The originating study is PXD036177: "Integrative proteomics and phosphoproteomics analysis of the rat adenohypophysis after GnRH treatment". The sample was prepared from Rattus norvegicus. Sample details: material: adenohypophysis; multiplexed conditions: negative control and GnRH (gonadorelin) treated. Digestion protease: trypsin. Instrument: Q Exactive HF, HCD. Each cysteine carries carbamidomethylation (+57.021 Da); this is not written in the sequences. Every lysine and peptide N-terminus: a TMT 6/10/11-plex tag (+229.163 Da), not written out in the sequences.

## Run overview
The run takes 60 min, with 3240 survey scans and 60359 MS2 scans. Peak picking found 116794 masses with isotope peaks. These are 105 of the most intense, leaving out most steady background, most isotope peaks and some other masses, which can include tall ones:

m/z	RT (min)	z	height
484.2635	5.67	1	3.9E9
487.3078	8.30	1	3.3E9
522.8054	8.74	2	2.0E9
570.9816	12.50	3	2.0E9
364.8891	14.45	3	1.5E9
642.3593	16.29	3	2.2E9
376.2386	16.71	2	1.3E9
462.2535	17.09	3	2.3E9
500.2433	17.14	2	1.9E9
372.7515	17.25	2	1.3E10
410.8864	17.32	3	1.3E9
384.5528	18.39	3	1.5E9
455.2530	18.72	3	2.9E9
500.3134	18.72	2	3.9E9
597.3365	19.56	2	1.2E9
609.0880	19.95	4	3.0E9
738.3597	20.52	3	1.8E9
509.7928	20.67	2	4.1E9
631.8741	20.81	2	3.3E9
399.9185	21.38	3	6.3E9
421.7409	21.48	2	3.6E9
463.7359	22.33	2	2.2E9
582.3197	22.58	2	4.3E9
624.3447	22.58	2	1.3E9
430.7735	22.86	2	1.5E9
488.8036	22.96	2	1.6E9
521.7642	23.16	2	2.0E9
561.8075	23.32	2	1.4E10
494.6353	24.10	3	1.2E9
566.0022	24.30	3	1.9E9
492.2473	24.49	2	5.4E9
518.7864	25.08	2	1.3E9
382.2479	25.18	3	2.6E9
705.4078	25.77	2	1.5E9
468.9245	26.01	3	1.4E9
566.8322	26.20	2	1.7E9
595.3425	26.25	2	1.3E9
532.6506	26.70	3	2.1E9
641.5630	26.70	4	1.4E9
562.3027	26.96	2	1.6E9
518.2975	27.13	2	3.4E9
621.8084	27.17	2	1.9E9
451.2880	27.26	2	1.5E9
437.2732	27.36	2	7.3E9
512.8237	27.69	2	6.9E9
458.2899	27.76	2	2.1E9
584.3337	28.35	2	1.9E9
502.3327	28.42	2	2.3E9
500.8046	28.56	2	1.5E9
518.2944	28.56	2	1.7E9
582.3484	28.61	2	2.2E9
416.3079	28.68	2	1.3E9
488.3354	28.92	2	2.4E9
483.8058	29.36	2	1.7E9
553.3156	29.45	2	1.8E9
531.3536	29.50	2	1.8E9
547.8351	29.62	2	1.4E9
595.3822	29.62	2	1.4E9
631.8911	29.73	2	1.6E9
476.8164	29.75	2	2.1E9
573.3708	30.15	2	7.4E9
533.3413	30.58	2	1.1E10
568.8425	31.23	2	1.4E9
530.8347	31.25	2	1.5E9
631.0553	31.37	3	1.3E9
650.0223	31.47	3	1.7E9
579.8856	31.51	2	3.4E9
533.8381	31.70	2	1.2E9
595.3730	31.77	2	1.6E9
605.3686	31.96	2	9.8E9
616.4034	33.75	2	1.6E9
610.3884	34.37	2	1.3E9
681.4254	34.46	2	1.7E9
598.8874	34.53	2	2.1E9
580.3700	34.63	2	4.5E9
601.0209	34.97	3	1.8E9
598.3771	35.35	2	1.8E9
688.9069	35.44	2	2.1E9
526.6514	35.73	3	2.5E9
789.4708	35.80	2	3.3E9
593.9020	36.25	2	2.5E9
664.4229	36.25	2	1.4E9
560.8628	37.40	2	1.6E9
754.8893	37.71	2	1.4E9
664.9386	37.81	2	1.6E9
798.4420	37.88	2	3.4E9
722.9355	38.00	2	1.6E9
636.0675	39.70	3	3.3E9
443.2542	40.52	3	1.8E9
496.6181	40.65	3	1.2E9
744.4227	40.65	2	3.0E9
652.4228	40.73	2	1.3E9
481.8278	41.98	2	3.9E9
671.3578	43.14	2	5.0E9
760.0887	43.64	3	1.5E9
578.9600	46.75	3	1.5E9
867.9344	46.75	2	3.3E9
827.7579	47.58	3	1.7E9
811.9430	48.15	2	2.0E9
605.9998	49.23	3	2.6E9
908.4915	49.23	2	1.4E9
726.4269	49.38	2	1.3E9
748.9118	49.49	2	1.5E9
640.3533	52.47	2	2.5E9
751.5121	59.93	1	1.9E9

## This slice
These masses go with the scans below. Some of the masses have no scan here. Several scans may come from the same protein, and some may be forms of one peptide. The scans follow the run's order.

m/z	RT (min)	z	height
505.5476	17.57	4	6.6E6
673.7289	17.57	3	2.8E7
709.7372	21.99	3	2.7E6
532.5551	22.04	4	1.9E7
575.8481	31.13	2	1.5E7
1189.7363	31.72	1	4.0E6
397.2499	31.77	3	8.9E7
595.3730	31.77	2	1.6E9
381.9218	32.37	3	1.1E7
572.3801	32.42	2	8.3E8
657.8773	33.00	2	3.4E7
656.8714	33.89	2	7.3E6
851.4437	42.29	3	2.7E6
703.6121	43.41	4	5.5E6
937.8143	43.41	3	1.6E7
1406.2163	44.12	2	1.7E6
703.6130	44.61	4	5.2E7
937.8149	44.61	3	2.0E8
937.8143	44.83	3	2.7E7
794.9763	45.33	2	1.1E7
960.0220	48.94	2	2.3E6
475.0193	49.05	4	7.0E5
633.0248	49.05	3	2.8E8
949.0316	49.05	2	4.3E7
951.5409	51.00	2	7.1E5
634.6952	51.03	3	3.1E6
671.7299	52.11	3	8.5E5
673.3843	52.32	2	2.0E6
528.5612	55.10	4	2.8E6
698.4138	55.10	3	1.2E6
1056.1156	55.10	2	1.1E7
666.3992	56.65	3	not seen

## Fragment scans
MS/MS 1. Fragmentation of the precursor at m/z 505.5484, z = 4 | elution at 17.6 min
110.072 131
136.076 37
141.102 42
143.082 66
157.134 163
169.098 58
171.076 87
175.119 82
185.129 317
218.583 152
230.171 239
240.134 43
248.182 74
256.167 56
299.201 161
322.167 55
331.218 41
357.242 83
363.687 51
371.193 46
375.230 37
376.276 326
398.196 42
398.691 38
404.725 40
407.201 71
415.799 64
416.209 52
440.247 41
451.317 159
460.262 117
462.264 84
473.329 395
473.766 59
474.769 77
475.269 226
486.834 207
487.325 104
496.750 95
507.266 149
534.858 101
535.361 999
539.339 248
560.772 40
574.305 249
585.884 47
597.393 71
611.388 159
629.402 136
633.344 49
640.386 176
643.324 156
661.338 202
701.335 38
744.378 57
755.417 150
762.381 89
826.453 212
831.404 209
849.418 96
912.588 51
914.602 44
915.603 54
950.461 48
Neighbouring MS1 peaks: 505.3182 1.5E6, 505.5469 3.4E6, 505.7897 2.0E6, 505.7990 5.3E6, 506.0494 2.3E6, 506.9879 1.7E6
Ions assigned: int PA-CO 141.102; int AA 143.082; int PA 169.098; intact tag 230.171; int PAA 240.134; b(1) 331.218; y(6)+++ 357.242; y(1) 376.276; y(3)++ 415.799; y(4)++ 451.317; b(2) 460.262; y(2) 473.329; y(5)++ 486.834; y(6)++ 535.361; b(3) 574.305; y(7)++ 585.884; int PAAK 597.393; y(8)++ 629.402; a(4) 633.344; b(4)-H2O 643.324; b(4) 661.338; b(5)-H2O 744.378; b(5) 762.381; b(6)-H2O 831.404; b(6) 849.418; b(7) 950.461
Possible sequences:
* TENSTSTPAAKPK (high, 99%)

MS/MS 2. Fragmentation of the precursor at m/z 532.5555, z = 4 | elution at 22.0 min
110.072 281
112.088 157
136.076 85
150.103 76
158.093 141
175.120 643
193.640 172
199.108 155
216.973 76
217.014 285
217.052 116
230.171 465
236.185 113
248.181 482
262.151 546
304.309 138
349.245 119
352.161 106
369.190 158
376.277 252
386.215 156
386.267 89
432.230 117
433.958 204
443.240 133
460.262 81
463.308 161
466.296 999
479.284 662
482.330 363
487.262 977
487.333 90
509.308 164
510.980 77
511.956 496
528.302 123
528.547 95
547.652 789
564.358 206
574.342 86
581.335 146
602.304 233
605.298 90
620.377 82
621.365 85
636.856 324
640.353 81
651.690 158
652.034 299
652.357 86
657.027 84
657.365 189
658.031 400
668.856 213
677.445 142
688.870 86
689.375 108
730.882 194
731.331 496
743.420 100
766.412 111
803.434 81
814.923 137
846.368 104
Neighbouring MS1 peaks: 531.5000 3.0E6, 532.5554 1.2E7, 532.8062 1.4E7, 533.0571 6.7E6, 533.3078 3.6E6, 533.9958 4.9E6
Ions assigned: imm(R-NH3) 112.088; y(1)-NH3 158.093; y(1) 175.120; b(1)++ 193.640; int TP 199.108; intact tag 230.171; y(3)-NH3 369.190; y(3) 386.215; b(1) 386.267; b(9)+++ 466.296; b(2)-NH3 482.330; y(4) 487.262; b(10)+++ 509.308; prec-NH3++++ 528.302; b(11)+++ 547.652; b(12)+++ 581.335; y(8)++ 602.304; b(14)+++ 651.690; y(11)++ 730.882; y(6) 731.331; y(13)++ 814.923; y(7) 846.368
Possible sequences:
* RIPAGSLKN(deam)EDTPNR (high, 99%)

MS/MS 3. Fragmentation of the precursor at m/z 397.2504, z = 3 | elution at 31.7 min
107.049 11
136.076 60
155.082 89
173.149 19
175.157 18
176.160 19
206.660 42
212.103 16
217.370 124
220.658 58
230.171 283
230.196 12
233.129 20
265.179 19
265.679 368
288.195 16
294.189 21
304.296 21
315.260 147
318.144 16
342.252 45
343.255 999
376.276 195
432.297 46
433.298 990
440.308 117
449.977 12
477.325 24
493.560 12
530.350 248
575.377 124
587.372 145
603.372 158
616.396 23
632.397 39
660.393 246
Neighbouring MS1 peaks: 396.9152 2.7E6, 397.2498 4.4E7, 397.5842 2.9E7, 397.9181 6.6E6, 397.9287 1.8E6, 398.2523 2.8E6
Ions assigned: imm(Y) 136.076; int GP 155.082; int GPG 212.103; intact tag 230.171; y(3)++ 265.679; y(4)++ 294.189; a(1) 315.260; int PYG 318.144; b(1) 343.255; y(1) 376.276; y(2) 433.298; b(2) 440.308; y(3) 530.350; a(3) 575.377; y(4) 587.372; b(3) 603.372; a(4) 632.397; b(4) 660.393
Possible sequences:
* LPYGPGK (high, 99%)

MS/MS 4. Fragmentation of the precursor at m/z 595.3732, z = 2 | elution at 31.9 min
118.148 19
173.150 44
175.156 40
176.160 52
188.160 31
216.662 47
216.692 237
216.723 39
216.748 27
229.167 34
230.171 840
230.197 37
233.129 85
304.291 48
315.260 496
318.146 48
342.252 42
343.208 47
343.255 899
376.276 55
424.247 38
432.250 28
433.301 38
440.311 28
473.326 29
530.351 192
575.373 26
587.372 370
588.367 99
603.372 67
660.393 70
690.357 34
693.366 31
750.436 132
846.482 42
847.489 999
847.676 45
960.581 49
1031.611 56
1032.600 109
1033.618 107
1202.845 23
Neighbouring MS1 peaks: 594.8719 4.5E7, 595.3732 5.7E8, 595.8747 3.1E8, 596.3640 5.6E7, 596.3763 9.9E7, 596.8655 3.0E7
Same neutral mass as scan 3, in a different charge state and at about the same time. The peaks in common include that scan's b(1), b(2), b(3), b(4), y(1), y(2), y(3) and y(4).
Ions assigned: intact tag 230.171; a(1) 315.260; int PYG 318.146; b(1) 343.255; y(1) 376.276; y(6)++ 424.247; y(2) 433.301; b(2) 440.311; y(3) 530.351; a(3) 575.373; y(4) 587.372; b(3) 603.372; b(4) 660.393; y(5) 750.436; y(6) 847.489
Possible sequences:
* LPYGPGK (high, 99%)

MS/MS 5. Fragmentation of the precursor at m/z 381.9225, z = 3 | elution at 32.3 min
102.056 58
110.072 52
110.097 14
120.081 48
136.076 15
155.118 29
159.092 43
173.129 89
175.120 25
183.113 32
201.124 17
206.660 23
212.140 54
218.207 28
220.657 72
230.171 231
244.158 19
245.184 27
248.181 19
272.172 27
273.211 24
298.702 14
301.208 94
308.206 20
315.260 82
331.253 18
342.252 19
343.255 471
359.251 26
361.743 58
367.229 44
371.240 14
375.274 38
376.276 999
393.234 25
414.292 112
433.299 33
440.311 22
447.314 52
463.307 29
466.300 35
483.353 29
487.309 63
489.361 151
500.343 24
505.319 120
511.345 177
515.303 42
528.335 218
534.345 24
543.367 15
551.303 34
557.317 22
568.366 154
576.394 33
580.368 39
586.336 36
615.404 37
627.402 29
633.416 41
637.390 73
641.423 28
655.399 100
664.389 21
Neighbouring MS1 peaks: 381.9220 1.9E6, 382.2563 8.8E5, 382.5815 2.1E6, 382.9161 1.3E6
Ions assigned: int SL-CO 173.129; int SL-H2O 183.113; int SL 201.124; intact tag 230.171; y(2)++ 245.184; y(4)-H2O++ 308.206; a(1) 315.260; b(1) 343.255; y(1)-NH3 359.251; y(1) 376.276; b(2) 440.311; a(3) 483.353; y(2) 489.361; b(3) 511.345; b(4) 568.366; y(3) 576.394; y(4)-H2O 615.404; a(5) 627.402; y(4) 633.416; b(5)-H2O 637.390; b(5) 655.399
Possible sequences:
* IPAGSLK (high, 99%)

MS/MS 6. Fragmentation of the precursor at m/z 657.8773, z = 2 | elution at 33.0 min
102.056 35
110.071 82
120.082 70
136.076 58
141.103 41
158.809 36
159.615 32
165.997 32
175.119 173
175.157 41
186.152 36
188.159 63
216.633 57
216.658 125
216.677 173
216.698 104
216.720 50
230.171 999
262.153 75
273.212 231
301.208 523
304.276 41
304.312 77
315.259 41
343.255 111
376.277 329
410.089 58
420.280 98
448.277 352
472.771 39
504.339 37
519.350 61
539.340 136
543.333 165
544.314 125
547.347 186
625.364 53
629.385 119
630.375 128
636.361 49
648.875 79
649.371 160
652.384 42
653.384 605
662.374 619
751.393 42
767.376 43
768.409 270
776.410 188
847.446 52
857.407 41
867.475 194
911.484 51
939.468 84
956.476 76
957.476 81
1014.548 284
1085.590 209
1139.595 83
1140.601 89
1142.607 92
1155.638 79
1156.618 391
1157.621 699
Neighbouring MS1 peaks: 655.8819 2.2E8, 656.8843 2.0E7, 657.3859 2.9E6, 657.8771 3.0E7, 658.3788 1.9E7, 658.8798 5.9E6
Ions assigned: imm(F) 120.082; imm(Y) 136.076; intact tag 230.171; a(1) 273.212; b(1) 301.208; y(1) 376.277; a(2) 420.280; b(2) 448.277; a(3) 519.350; y(2) 539.340; b(3) 547.347; y(3)-NH3 636.361; prec-H2O++ 648.875; prec-NH3++ 649.371; y(3) 653.384; b(4) 662.374; y(4)-NH3 751.393; y(4) 768.409; b(5) 776.410; y(5) 867.475; y(6) 1014.548
Possible sequences:
* AFVDNYK (high, 99%)

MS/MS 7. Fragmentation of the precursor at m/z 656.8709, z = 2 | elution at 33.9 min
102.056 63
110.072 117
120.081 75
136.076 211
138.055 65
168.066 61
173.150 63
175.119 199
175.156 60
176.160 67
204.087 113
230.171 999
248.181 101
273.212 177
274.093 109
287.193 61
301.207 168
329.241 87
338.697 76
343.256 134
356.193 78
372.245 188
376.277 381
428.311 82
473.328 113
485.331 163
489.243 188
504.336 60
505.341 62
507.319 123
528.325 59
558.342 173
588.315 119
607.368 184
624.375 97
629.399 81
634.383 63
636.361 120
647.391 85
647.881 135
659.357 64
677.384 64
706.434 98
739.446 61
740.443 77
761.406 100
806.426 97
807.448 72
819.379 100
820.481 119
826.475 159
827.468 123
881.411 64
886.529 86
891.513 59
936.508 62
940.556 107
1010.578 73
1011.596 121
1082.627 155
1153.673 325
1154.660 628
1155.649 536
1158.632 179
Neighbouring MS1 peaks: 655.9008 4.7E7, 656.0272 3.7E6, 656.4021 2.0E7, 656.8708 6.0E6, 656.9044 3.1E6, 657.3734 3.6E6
Ions assigned: imm(E) 102.056; imm(Y) 136.076; intact tag 230.171; b(1) 287.193; y(1) 376.277; y(2) 507.319; y(3) 636.361; b(4) 677.384; b(5) 806.426
Possible sequences:
* GNYLEMK (fairly high, 90%)

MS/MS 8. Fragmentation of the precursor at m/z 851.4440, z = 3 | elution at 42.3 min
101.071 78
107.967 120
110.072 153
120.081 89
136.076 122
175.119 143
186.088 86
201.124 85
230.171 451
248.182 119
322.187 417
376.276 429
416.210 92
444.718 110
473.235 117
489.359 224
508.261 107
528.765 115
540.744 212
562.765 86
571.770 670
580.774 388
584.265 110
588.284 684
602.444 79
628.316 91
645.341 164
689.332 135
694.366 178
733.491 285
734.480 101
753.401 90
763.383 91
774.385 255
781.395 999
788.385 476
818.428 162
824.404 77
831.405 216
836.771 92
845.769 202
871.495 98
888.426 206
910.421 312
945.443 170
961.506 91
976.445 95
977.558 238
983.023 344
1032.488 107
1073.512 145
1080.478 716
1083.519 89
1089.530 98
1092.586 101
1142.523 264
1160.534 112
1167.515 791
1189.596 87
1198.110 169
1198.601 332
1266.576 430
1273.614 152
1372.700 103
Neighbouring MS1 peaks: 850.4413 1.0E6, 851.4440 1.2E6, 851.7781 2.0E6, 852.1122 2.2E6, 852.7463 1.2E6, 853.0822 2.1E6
Ions assigned: imm(Q) 101.071; imm(Y) 136.076; intact tag 230.171; y(1) 376.276; y(2) 489.359; b(7)++ 528.765; b(3) 588.284; y(3) 602.444; b(4) 689.332; y(4) 733.491; b(11)++ 788.385; y(11)-NH3++ 818.428; prec-NH3+++ 845.769; b(13)++ 910.421; y(6) 977.558; y(14)++ 983.023; b(15)++ 1032.488; y(7) 1092.586
Possible sequences:
* NEDTPNRQYLDEDMLLK (high, 99%)

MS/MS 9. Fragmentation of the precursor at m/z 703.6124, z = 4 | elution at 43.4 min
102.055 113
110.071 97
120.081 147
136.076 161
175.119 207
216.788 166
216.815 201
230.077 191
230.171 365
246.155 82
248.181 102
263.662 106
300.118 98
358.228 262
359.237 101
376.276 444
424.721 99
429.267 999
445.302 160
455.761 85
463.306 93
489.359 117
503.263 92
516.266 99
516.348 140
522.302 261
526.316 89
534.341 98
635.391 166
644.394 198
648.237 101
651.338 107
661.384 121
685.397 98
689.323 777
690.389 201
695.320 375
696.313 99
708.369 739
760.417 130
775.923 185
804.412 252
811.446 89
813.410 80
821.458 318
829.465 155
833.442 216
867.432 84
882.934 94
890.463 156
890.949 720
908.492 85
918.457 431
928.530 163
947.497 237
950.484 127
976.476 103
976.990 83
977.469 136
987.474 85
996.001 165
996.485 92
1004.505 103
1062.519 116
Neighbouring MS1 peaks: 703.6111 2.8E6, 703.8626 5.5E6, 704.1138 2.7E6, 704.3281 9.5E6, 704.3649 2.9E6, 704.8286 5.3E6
Ions assigned: imm(E) 102.055; imm(Y) 136.076; y(1) 175.119; int DN 230.077; intact tag 230.171; y(2) 246.155; b(1) 358.228; y(3) 359.237; b(2) 429.267; y(4) 522.302; b(3) 526.316; y(5) 651.338; y(6) 708.369; y(11)++ 775.923; b(5) 804.412; y(7) 821.458; y(12)++ 833.442; b(11)++ 867.432; a(6) 890.463; y(13)++ 890.949; b(6) 918.457; y(14)++ 947.497; y(8) 950.484; b(13)-NH3++ 987.474; b(13)++ 996.001; y(15)++ 1004.505
Possible sequences:
* QAPYDNLN(deam)DKDQELGEYLAR (high, 98%)

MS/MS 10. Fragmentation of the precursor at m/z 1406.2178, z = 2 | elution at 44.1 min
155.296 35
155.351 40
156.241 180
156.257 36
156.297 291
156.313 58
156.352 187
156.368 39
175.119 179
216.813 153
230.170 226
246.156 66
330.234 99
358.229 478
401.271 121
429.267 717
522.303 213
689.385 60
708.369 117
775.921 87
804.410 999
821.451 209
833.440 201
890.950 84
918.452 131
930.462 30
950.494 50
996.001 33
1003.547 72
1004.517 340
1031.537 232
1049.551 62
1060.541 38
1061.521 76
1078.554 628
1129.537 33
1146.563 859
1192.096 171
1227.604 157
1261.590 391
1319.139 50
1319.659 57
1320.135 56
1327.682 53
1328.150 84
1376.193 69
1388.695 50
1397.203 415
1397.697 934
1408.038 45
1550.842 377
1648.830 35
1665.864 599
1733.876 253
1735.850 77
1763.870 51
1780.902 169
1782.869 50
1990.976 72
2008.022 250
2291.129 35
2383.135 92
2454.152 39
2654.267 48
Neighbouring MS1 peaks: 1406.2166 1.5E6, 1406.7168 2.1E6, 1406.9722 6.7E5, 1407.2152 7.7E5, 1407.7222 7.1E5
Same neutral mass as scan 9, at another charge. Recurring here: that scan's y(4), y(6), y(7), y(8), y(11)++, y(12)++, y(13)++ and y(15)++.
Ions assigned: y(1) 175.119; intact tag 230.170; y(2) 246.156; a(1) 330.234; b(1) 358.229; a(2) 401.271; b(2) 429.267; y(4) 522.303; b(4) 689.385; y(6) 708.369; y(11)++ 775.921; b(5) 804.410; y(7) 821.451; y(12)++ 833.440; y(13)++ 890.950; b(6) 918.452; y(8) 950.494; b(13)++ 996.001; a(7) 1003.547; y(15)++ 1004.517; b(7) 1031.537; y(9)-H2O 1060.541; y(9)-NH3 1061.521; y(9) 1078.554; b(8)-NH3 1129.537; b(8) 1146.563; y(18)++ 1192.096; y(19)++ 1227.604; b(9) 1261.590; prec-H2O++ 1397.203; prec-NH3++ 1397.697; y(11) 1550.842; y(12)-NH3 1648.830; y(12) 1665.864; b(11) 1733.876; y(13)-NH3 1763.870; y(13) 1780.902; b(13) 1990.976; y(15) 2008.022
Possible sequences:
* QAPYDNLN(deam)DKDQELGEYLAR (high, 99%)

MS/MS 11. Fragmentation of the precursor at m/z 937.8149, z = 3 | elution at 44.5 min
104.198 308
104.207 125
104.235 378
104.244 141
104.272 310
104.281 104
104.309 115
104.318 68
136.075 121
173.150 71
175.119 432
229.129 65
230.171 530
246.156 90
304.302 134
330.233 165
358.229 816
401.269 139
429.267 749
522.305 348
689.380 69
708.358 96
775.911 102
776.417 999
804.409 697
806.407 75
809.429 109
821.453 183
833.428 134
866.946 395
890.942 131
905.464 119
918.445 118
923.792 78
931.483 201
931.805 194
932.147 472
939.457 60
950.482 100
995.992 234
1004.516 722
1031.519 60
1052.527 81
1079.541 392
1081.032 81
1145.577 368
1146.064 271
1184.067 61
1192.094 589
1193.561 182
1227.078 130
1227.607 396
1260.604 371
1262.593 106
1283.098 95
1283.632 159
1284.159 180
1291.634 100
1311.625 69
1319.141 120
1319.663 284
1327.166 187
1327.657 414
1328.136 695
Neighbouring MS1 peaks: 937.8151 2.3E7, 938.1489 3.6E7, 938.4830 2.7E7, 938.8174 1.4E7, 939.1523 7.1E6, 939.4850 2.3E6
The same neutral mass as scan 10, in a different charge state and at about the same time. A modification may sit on another residue here, which would move the fragments between the two sites. The peaks in common include that scan's y(4), y(6), y(7), y(8), y(13)++, y(15)++, y(18)++ and y(19)++.
Ions assigned: imm(Y) 136.075; y(1) 175.119; y(2)-NH3 229.129; intact tag 230.171; y(2) 246.156; a(1) 330.233; b(1) 358.229; a(2) 401.269; b(2) 429.267; y(4) 522.305; b(4) 689.380; y(6) 708.358; y(11)++ 776.417; b(5) 804.409; b(10)++ 809.429; y(7) 821.453; b(11)++ 866.946; y(13)++ 890.942; b(6) 918.445; b(12)++ 931.483; prec-H2O+++ 931.805; prec-NH3+++ 932.147; y(8) 950.482; b(13)++ 995.992; y(15)++ 1004.516; b(7) 1031.519; b(14)++ 1052.527; y(9) 1079.541; b(15)++ 1081.032; b(8) 1145.577; y(18)++ 1192.094; b(17)++ 1227.078; y(19)++ 1227.607; b(9) 1260.604; b(18)++ 1283.632; b(19)++ 1319.141
Possible sequences:
* QAPYDNLNDKDQ(deam)ELGEYLAR (high, 98%)

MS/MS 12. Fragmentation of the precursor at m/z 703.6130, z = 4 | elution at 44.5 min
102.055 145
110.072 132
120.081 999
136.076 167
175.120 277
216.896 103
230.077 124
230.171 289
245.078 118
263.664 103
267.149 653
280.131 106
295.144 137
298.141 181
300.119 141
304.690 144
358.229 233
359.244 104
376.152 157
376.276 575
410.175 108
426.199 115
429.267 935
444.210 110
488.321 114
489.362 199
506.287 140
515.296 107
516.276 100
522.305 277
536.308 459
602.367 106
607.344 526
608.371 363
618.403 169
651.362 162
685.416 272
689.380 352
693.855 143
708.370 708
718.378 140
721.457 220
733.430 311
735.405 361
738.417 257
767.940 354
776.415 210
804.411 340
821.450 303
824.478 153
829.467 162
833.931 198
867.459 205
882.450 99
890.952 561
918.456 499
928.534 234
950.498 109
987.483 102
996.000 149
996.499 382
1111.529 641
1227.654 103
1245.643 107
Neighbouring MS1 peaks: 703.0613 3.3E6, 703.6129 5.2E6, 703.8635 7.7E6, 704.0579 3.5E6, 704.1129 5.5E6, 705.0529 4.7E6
The same neutral mass as scan 11, at another charge and at about the same time. The peaks in common include scan 11's b(13)++, y(1), y(4), y(6), y(7), y(8), y(11)++ and y(13)++.
Ions assigned: imm(E) 102.055; imm(Y) 136.076; y(1) 175.120; intact tag 230.171; b(1) 358.229; y(3) 359.244; int PYD 376.152; b(2) 429.267; y(4) 522.305; b(4) 689.380; y(6) 708.370; y(11)++ 776.415; b(5) 804.411; y(7) 821.450; y(12)++ 833.931; y(13)++ 890.952; b(6) 918.456; y(8) 950.498; b(13)-NH3++ 987.483; b(13)++ 996.000
Possible sequences:
* QAPYDNLNDKDQ(deam)ELGEYLAR (fairly high, 90%)
* QAPYDNLN(deam)DKDQELGEYLAR (very low, 5%)

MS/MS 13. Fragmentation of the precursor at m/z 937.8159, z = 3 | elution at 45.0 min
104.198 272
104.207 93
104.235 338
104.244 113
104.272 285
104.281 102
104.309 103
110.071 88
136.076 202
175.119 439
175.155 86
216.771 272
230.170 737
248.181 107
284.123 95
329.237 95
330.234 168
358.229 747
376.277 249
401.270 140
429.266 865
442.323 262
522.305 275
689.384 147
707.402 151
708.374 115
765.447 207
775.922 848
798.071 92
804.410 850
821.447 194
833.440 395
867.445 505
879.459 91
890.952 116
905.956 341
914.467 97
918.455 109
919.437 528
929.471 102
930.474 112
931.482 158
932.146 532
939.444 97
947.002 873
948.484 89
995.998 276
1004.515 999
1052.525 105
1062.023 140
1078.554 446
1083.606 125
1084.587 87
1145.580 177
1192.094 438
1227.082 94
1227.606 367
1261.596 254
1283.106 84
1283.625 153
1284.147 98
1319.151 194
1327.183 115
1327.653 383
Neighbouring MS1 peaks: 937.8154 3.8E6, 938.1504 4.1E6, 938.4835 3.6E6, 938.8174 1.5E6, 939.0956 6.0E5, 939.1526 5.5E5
The same neutral mass as scan 12, in a different charge state. A modification may sit on another residue here, which would move the fragments between the two sites. The peaks in common include that scan's b(2), b(4), b(5), b(13)++, y(1), y(4), y(6) and y(7).
Ions assigned: imm(Y) 136.076; y(1) 175.119; intact tag 230.170; a(1) 330.234; b(1) 358.229; a(2) 401.270; b(2) 429.266; y(4) 522.305; b(4) 689.384; y(6) 708.374; y(11)++ 775.922; b(5) 804.410; y(7) 821.447; y(12)++ 833.440; b(11)++ 867.445; b(6) 919.437; b(12)++ 931.482; prec-NH3+++ 932.146; y(14)++ 947.002; b(13)++ 995.998; y(15)++ 1004.515; b(14)++ 1052.525; y(16)++ 1062.023; y(9) 1078.554; b(16)++ 1145.580; y(18)++ 1192.094; b(17)++ 1227.082; y(19)++ 1227.606; b(9) 1261.596; b(18)++ 1283.625; b(19)++ 1319.151
Possible sequences:
* QAPYDN(deam)LNDKDQELGEYLAR (medium, 75%)
* QAPYDNLN(deam)DKDQELGEYLAR (very low, 25%)

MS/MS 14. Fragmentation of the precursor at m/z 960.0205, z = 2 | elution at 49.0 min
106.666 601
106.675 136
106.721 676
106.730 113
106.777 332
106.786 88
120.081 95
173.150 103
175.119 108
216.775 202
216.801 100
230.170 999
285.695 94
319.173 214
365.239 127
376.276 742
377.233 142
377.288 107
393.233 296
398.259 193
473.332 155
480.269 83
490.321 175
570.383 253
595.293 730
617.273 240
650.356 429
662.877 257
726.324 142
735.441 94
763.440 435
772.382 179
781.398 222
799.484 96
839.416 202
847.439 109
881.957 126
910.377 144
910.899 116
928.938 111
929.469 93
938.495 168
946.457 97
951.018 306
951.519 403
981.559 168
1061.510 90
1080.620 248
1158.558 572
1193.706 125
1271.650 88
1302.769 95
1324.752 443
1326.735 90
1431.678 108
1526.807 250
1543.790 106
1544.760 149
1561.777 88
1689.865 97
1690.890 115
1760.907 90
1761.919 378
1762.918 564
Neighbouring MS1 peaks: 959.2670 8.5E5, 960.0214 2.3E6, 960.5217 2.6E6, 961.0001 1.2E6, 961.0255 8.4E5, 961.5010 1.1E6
Ions assigned: intact tag 230.170; a(1) 365.239; y(1) 376.276; b(1) 393.233; b(2) 480.269; b(3) 595.293; y(10)++ 662.877; b(4) 726.324; b(5) 839.416; b(6) 938.495; prec-H2O++ 951.018; prec-NH3++ 951.519; y(7) 981.559; y(8) 1080.620; y(9) 1193.706; y(10) 1324.752; y(12) 1526.807; b(12) 1543.790
Possible sequences:
* YSDMIVAAIQAEK + a sodium ion in place of a proton (+21.982 Da) (site open) (fairly high, 90%)

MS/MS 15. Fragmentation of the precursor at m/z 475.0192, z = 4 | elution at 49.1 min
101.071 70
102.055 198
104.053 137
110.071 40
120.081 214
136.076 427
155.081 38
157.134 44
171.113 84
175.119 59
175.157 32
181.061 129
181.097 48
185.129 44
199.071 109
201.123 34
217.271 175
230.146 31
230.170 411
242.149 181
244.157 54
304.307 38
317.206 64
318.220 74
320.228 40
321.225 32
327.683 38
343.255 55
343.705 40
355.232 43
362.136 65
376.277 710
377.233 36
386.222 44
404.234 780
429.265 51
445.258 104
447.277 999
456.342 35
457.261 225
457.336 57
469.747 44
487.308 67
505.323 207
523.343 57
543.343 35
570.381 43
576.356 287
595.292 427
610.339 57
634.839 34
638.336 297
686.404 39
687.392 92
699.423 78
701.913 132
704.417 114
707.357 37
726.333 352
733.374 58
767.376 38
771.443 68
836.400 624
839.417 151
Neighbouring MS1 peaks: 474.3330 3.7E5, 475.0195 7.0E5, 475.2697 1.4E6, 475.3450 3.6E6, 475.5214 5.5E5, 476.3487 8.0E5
Against scan 14, this peptide measures about 21.98 Da lighter. Recurring here: that scan's b(3), b(4), b(5) and y(1).
Ions assigned: imm(Q) 101.071; imm(E) 102.055; imm(M) 104.053; imm(Y) 136.076; intact tag 230.170; int VAA 242.149; y(2)-H2O++ 244.157; y(4)-H2O++ 343.705; int IVAA 355.232; y(1) 376.277; y(2)-H2O 487.308; y(2) 505.323; y(3) 576.356; b(3) 595.292; y(4)-H2O 686.404; y(4)-NH3 687.392; y(4) 704.417; b(4) 726.333; b(5) 839.417
Possible sequences:
* YSDMIVAAIQAEK (high, 99%)

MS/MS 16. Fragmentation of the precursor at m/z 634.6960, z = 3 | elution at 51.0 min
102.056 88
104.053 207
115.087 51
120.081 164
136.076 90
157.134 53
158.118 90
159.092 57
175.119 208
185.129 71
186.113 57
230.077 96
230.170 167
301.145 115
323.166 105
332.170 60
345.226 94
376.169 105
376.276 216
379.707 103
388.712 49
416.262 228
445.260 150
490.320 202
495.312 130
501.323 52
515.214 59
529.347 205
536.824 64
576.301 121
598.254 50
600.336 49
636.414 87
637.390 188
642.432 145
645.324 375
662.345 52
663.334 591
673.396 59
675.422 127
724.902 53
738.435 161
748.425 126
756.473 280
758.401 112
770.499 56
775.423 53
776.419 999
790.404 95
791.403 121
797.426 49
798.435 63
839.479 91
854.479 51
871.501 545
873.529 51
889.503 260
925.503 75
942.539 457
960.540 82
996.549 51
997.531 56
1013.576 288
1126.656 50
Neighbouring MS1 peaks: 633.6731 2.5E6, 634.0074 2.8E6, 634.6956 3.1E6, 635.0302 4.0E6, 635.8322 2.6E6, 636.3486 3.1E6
Ions assigned: imm(M) 104.053; int LA-CO 157.134; y(1) 175.119; int LA 185.129; int N(deam)N 230.077; intact tag 230.170; y(3) 345.226; y(4) 416.262; b(2) 445.260; y(5) 529.347; b(3) 576.301; y(6) 642.432; b(4)-H2O 645.324; b(4) 663.334; a(5) 748.425; y(7) 756.473; b(5)-H2O 758.401; b(5) 776.419; y(8)-NH3 854.479; y(8) 871.501; b(6) 889.503; y(9)-NH3 925.503; y(9) 942.539; b(7) 960.540; y(10)-NH3 996.549; y(10) 1013.576; y(11) 1126.656
Possible sequences:
* NTMSLLAAN(deam)NLLAGLR (fairly high, 95%)
* NTMSLLAANN(deam)LLAGLR (very low, 5%)

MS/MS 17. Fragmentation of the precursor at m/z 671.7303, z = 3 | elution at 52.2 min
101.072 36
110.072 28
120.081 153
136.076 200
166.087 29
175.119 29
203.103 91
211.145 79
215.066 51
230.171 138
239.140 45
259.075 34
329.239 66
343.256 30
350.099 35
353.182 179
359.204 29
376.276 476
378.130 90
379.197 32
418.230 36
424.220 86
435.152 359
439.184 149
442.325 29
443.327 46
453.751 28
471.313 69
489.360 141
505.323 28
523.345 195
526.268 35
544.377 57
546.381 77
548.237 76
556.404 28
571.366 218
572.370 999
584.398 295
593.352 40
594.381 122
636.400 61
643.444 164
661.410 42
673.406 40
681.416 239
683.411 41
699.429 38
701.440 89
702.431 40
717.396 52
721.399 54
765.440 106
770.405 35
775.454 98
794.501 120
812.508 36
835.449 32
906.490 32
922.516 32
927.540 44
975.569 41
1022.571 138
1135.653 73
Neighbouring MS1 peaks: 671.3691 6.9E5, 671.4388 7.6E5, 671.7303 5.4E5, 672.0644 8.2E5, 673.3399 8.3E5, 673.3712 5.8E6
Ions assigned: imm(Q) 101.072; intact tag 230.171; b(1) 343.256; y(1) 376.276; int PPED 439.184; b(2) 471.313; y(2) 489.360; a(3) 556.404; b(3) 584.398; y(3) 636.400; y(4)-CH4SO 701.440; y(4) 765.440; b(7) 1022.571; b(8) 1135.653
Possible sequences:
* LQIPPEDLIEM(ox)LK (high, 99%)

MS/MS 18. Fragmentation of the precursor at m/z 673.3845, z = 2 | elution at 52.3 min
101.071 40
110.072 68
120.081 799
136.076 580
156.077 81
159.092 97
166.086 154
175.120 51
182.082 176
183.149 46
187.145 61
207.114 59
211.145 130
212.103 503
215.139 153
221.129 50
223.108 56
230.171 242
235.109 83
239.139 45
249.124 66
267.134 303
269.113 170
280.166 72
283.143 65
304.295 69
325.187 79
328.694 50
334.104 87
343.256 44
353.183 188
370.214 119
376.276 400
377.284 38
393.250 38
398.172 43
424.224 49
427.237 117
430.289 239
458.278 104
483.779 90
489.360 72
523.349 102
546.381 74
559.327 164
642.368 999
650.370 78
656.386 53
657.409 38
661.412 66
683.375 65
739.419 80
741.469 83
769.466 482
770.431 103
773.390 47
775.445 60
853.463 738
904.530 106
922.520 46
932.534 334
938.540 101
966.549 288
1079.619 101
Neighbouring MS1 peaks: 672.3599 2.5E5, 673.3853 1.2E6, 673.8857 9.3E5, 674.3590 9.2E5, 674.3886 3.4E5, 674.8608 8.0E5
Ions assigned: imm(F) 120.081; y(1) 166.086; intact tag 230.171; y(2)-H2O 249.124; y(2) 267.134; int PNL 325.187; b(2) 430.289; b(4) 642.368; b(5) 739.419; b(6) 853.463; b(7) 966.549
Possible sequences:
* SLPDPNLITF (high, 98%)

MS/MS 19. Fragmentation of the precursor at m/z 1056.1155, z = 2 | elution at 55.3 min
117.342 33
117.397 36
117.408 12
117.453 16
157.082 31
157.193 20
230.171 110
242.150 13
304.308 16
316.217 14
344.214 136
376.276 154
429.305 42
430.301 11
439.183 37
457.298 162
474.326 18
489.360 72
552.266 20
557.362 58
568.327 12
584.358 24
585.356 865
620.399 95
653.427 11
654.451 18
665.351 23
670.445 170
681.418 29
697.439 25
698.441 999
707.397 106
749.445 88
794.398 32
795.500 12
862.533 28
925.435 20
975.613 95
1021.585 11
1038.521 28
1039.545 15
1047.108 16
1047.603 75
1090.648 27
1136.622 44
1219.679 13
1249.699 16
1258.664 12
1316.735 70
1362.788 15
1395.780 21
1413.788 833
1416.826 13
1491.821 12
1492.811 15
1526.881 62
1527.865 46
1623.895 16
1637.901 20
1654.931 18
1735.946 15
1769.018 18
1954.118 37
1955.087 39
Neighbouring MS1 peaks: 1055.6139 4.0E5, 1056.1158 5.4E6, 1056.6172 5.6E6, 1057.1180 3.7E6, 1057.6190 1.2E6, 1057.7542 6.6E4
Ions assigned: intact tag 230.171; int LQ 242.150; a(1) 316.217; b(1) 344.214; y(1) 376.276; a(2) 429.305; int PPED 439.183; b(2) 457.298; y(2) 489.360; int PPEDL 552.266; a(3) 557.362; b(3)-NH3 568.327; b(3) 585.356; y(3) 620.399; int PPEDLI 665.351; a(4) 670.445; b(4)-NH3 681.418; b(4) 698.441; y(10)++ 707.397; y(4) 749.445; b(5) 795.500; y(5) 862.533; y(6) 975.613; b(7) 1021.585; prec-H2O++ 1047.108; prec-NH3++ 1047.603; y(7) 1090.648; b(8) 1136.622; y(8) 1219.679; b(9) 1249.699; y(9) 1316.735; b(10) 1362.788; y(10)-H2O 1395.780; y(10) 1413.788; b(11) 1491.821; b(11) isotope 1492.811; y(11) 1526.881; y(12)-NH3 1637.901; y(12) 1654.931; b(13) 1735.946
Possible sequences:
* NLQIPPEDLIEMLK (high, 99%)

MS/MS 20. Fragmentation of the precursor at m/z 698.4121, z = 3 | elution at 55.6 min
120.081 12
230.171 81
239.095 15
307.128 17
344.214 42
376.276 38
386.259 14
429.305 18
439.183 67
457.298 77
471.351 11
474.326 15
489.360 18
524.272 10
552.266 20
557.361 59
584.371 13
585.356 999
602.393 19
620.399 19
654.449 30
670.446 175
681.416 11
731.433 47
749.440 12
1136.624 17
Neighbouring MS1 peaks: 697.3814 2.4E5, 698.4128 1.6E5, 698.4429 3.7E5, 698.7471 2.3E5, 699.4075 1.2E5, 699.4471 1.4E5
Ions assigned: intact tag 230.171; b(1) 344.214; y(1) 376.276; a(2) 429.305; int PPED 439.183; b(2) 457.298; y(2)-H2O 471.351; y(2) 489.360; int PPEDL 552.266; a(3) 557.361; b(3) 585.356; y(3)-H2O 602.393; y(3) 620.399; b(4)-NH3 681.416; y(4) 731.433; b(8) 1136.624
Possible sequences:
* NLQIPPEDLIE(-h2o)MLK (low, 40%)
* NLQIPPED(-h2o)LIEMLK (very low, 25%)
* NLQIPPE(-h2o)DLIEMLK (very low, 15%)

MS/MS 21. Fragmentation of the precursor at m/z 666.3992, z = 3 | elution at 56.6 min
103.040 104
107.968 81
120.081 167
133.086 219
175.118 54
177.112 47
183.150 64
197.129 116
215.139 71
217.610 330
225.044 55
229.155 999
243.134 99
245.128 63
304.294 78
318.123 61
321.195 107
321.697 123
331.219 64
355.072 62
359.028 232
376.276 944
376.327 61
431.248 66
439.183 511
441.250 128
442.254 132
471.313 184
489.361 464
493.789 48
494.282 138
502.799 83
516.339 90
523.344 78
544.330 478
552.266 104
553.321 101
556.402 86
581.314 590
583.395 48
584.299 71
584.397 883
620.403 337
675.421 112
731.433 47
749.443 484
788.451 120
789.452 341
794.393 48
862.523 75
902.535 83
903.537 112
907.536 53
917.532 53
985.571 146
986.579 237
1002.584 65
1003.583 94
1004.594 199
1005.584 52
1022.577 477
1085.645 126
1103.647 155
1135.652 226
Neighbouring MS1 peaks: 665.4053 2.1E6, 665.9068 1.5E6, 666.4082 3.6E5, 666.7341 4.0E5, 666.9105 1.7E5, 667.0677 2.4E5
Against scan 17, this peptide measures about 15.99 Da lighter. The peaks in common include that scan's b(2), b(3), b(7), b(8), y(1) and y(2). Shifted by that mass: scan 17's y(3) to 620.403, y(4) to 749.443.
Ions assigned: y(1) 376.276; int PPED 439.183; b(2) 471.313; y(2) 489.361; int PPEDL 552.266; a(3) 556.402; b(3) 584.397; y(3) 620.403; y(4)-H2O 731.433; y(4) 749.443; y(5) 862.523; b(6) 907.536; b(7) 1022.577; b(8) 1135.652
Possible sequences:
* LQIPPEDLIEMLK (high, 99%)

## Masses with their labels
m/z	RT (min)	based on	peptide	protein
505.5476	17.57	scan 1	TENSTSTPAAKPK	H1-0
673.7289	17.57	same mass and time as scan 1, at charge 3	TENSTSTPAAKPK	H1-0
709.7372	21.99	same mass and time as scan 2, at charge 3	RIPAGSLKN(deam)EDTPNR	Scg2
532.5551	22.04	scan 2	RIPAGSLKN(deam)EDTPNR	Scg2
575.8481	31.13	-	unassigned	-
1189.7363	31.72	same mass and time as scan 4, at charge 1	LPYGPGK	Scg2
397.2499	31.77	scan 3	LPYGPGK	Scg2
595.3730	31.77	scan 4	LPYGPGK	Scg2
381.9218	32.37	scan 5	IPAGSLK	Scg2
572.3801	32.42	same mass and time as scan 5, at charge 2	IPAGSLK	Scg2
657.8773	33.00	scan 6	AFVDNYK	Abr
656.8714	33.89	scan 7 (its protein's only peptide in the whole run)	GNYLEMK	Chd5 (rests on one peptide)
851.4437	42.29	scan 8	NEDTPNRQYLDEDMLLK	Scg2
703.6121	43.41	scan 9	QAPYDNLN(deam)DKDQELGEYLAR	Scg2
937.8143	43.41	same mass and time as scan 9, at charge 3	QAPYDNLN(deam)DKDQELGEYLAR	Scg2
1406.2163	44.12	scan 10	QAPYDNLN(deam)DKDQELGEYLAR	Scg2
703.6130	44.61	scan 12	QAPYDNLNDKDQ(deam)ELGEYLAR (site uncertain)	Scg2
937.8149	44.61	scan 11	QAPYDNLNDKDQ(deam)ELGEYLAR	Scg2
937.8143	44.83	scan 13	QAPYDN(deam)LNDKDQELGEYLAR (site uncertain)	Scg2
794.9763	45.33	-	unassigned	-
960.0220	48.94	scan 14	YSDMIVAAIQAEK + a sodium ion in place of a proton (+21.982 Da) (site open)	H1-0
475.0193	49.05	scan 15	YSDMIVAAIQAEK	H1-0
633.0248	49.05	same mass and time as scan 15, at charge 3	YSDMIVAAIQAEK	H1-0
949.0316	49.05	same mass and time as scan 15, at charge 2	YSDMIVAAIQAEK	H1-0
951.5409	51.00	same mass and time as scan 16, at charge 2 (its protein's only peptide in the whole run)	NTMSLLAAN(deam)NLLAGLR (site uncertain)	Grhpr (rests on one peptide)
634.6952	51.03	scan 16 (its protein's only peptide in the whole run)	NTMSLLAAN(deam)NLLAGLR (site uncertain)	Grhpr (rests on one peptide)
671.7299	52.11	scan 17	LQIPPEDLIEM(ox)LK	Scg2
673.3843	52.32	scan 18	SLPDPNLITF	Abr
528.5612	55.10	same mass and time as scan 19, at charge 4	NLQIPPEDLIEMLK	Scg2
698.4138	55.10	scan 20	NLQIPPEDLIE(-h2o)MLK (only a guess)	Scg2, if the peptide is right
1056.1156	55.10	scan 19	NLQIPPEDLIEMLK	Scg2
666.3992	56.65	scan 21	LQIPPEDLIEMLK	Scg2

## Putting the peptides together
- Scans 1, 14 and 15: 2 peptides of Histone H1.0 (H1-0, P43278). These scans cover residues 2-14 and 28-40 of its 194 residues.
- Scans 2, 3, 4, 5, 8, 9, 10, 11, 12, 13, 17, 19 and 21: 7 peptides of Secretogranin-2 (Scg2, P10362). These scans cover residues 359-372, 468-474, 493-512 and 570-594 of its 619 residues. Scan 20 may belong here too.
- Scans 6 and 18: 2 peptides of Active breakpoint cluster region-related protein (Abr, A0A0G2JTR4). These scans cover residues 186-192 and 763-772 of its 859 residues.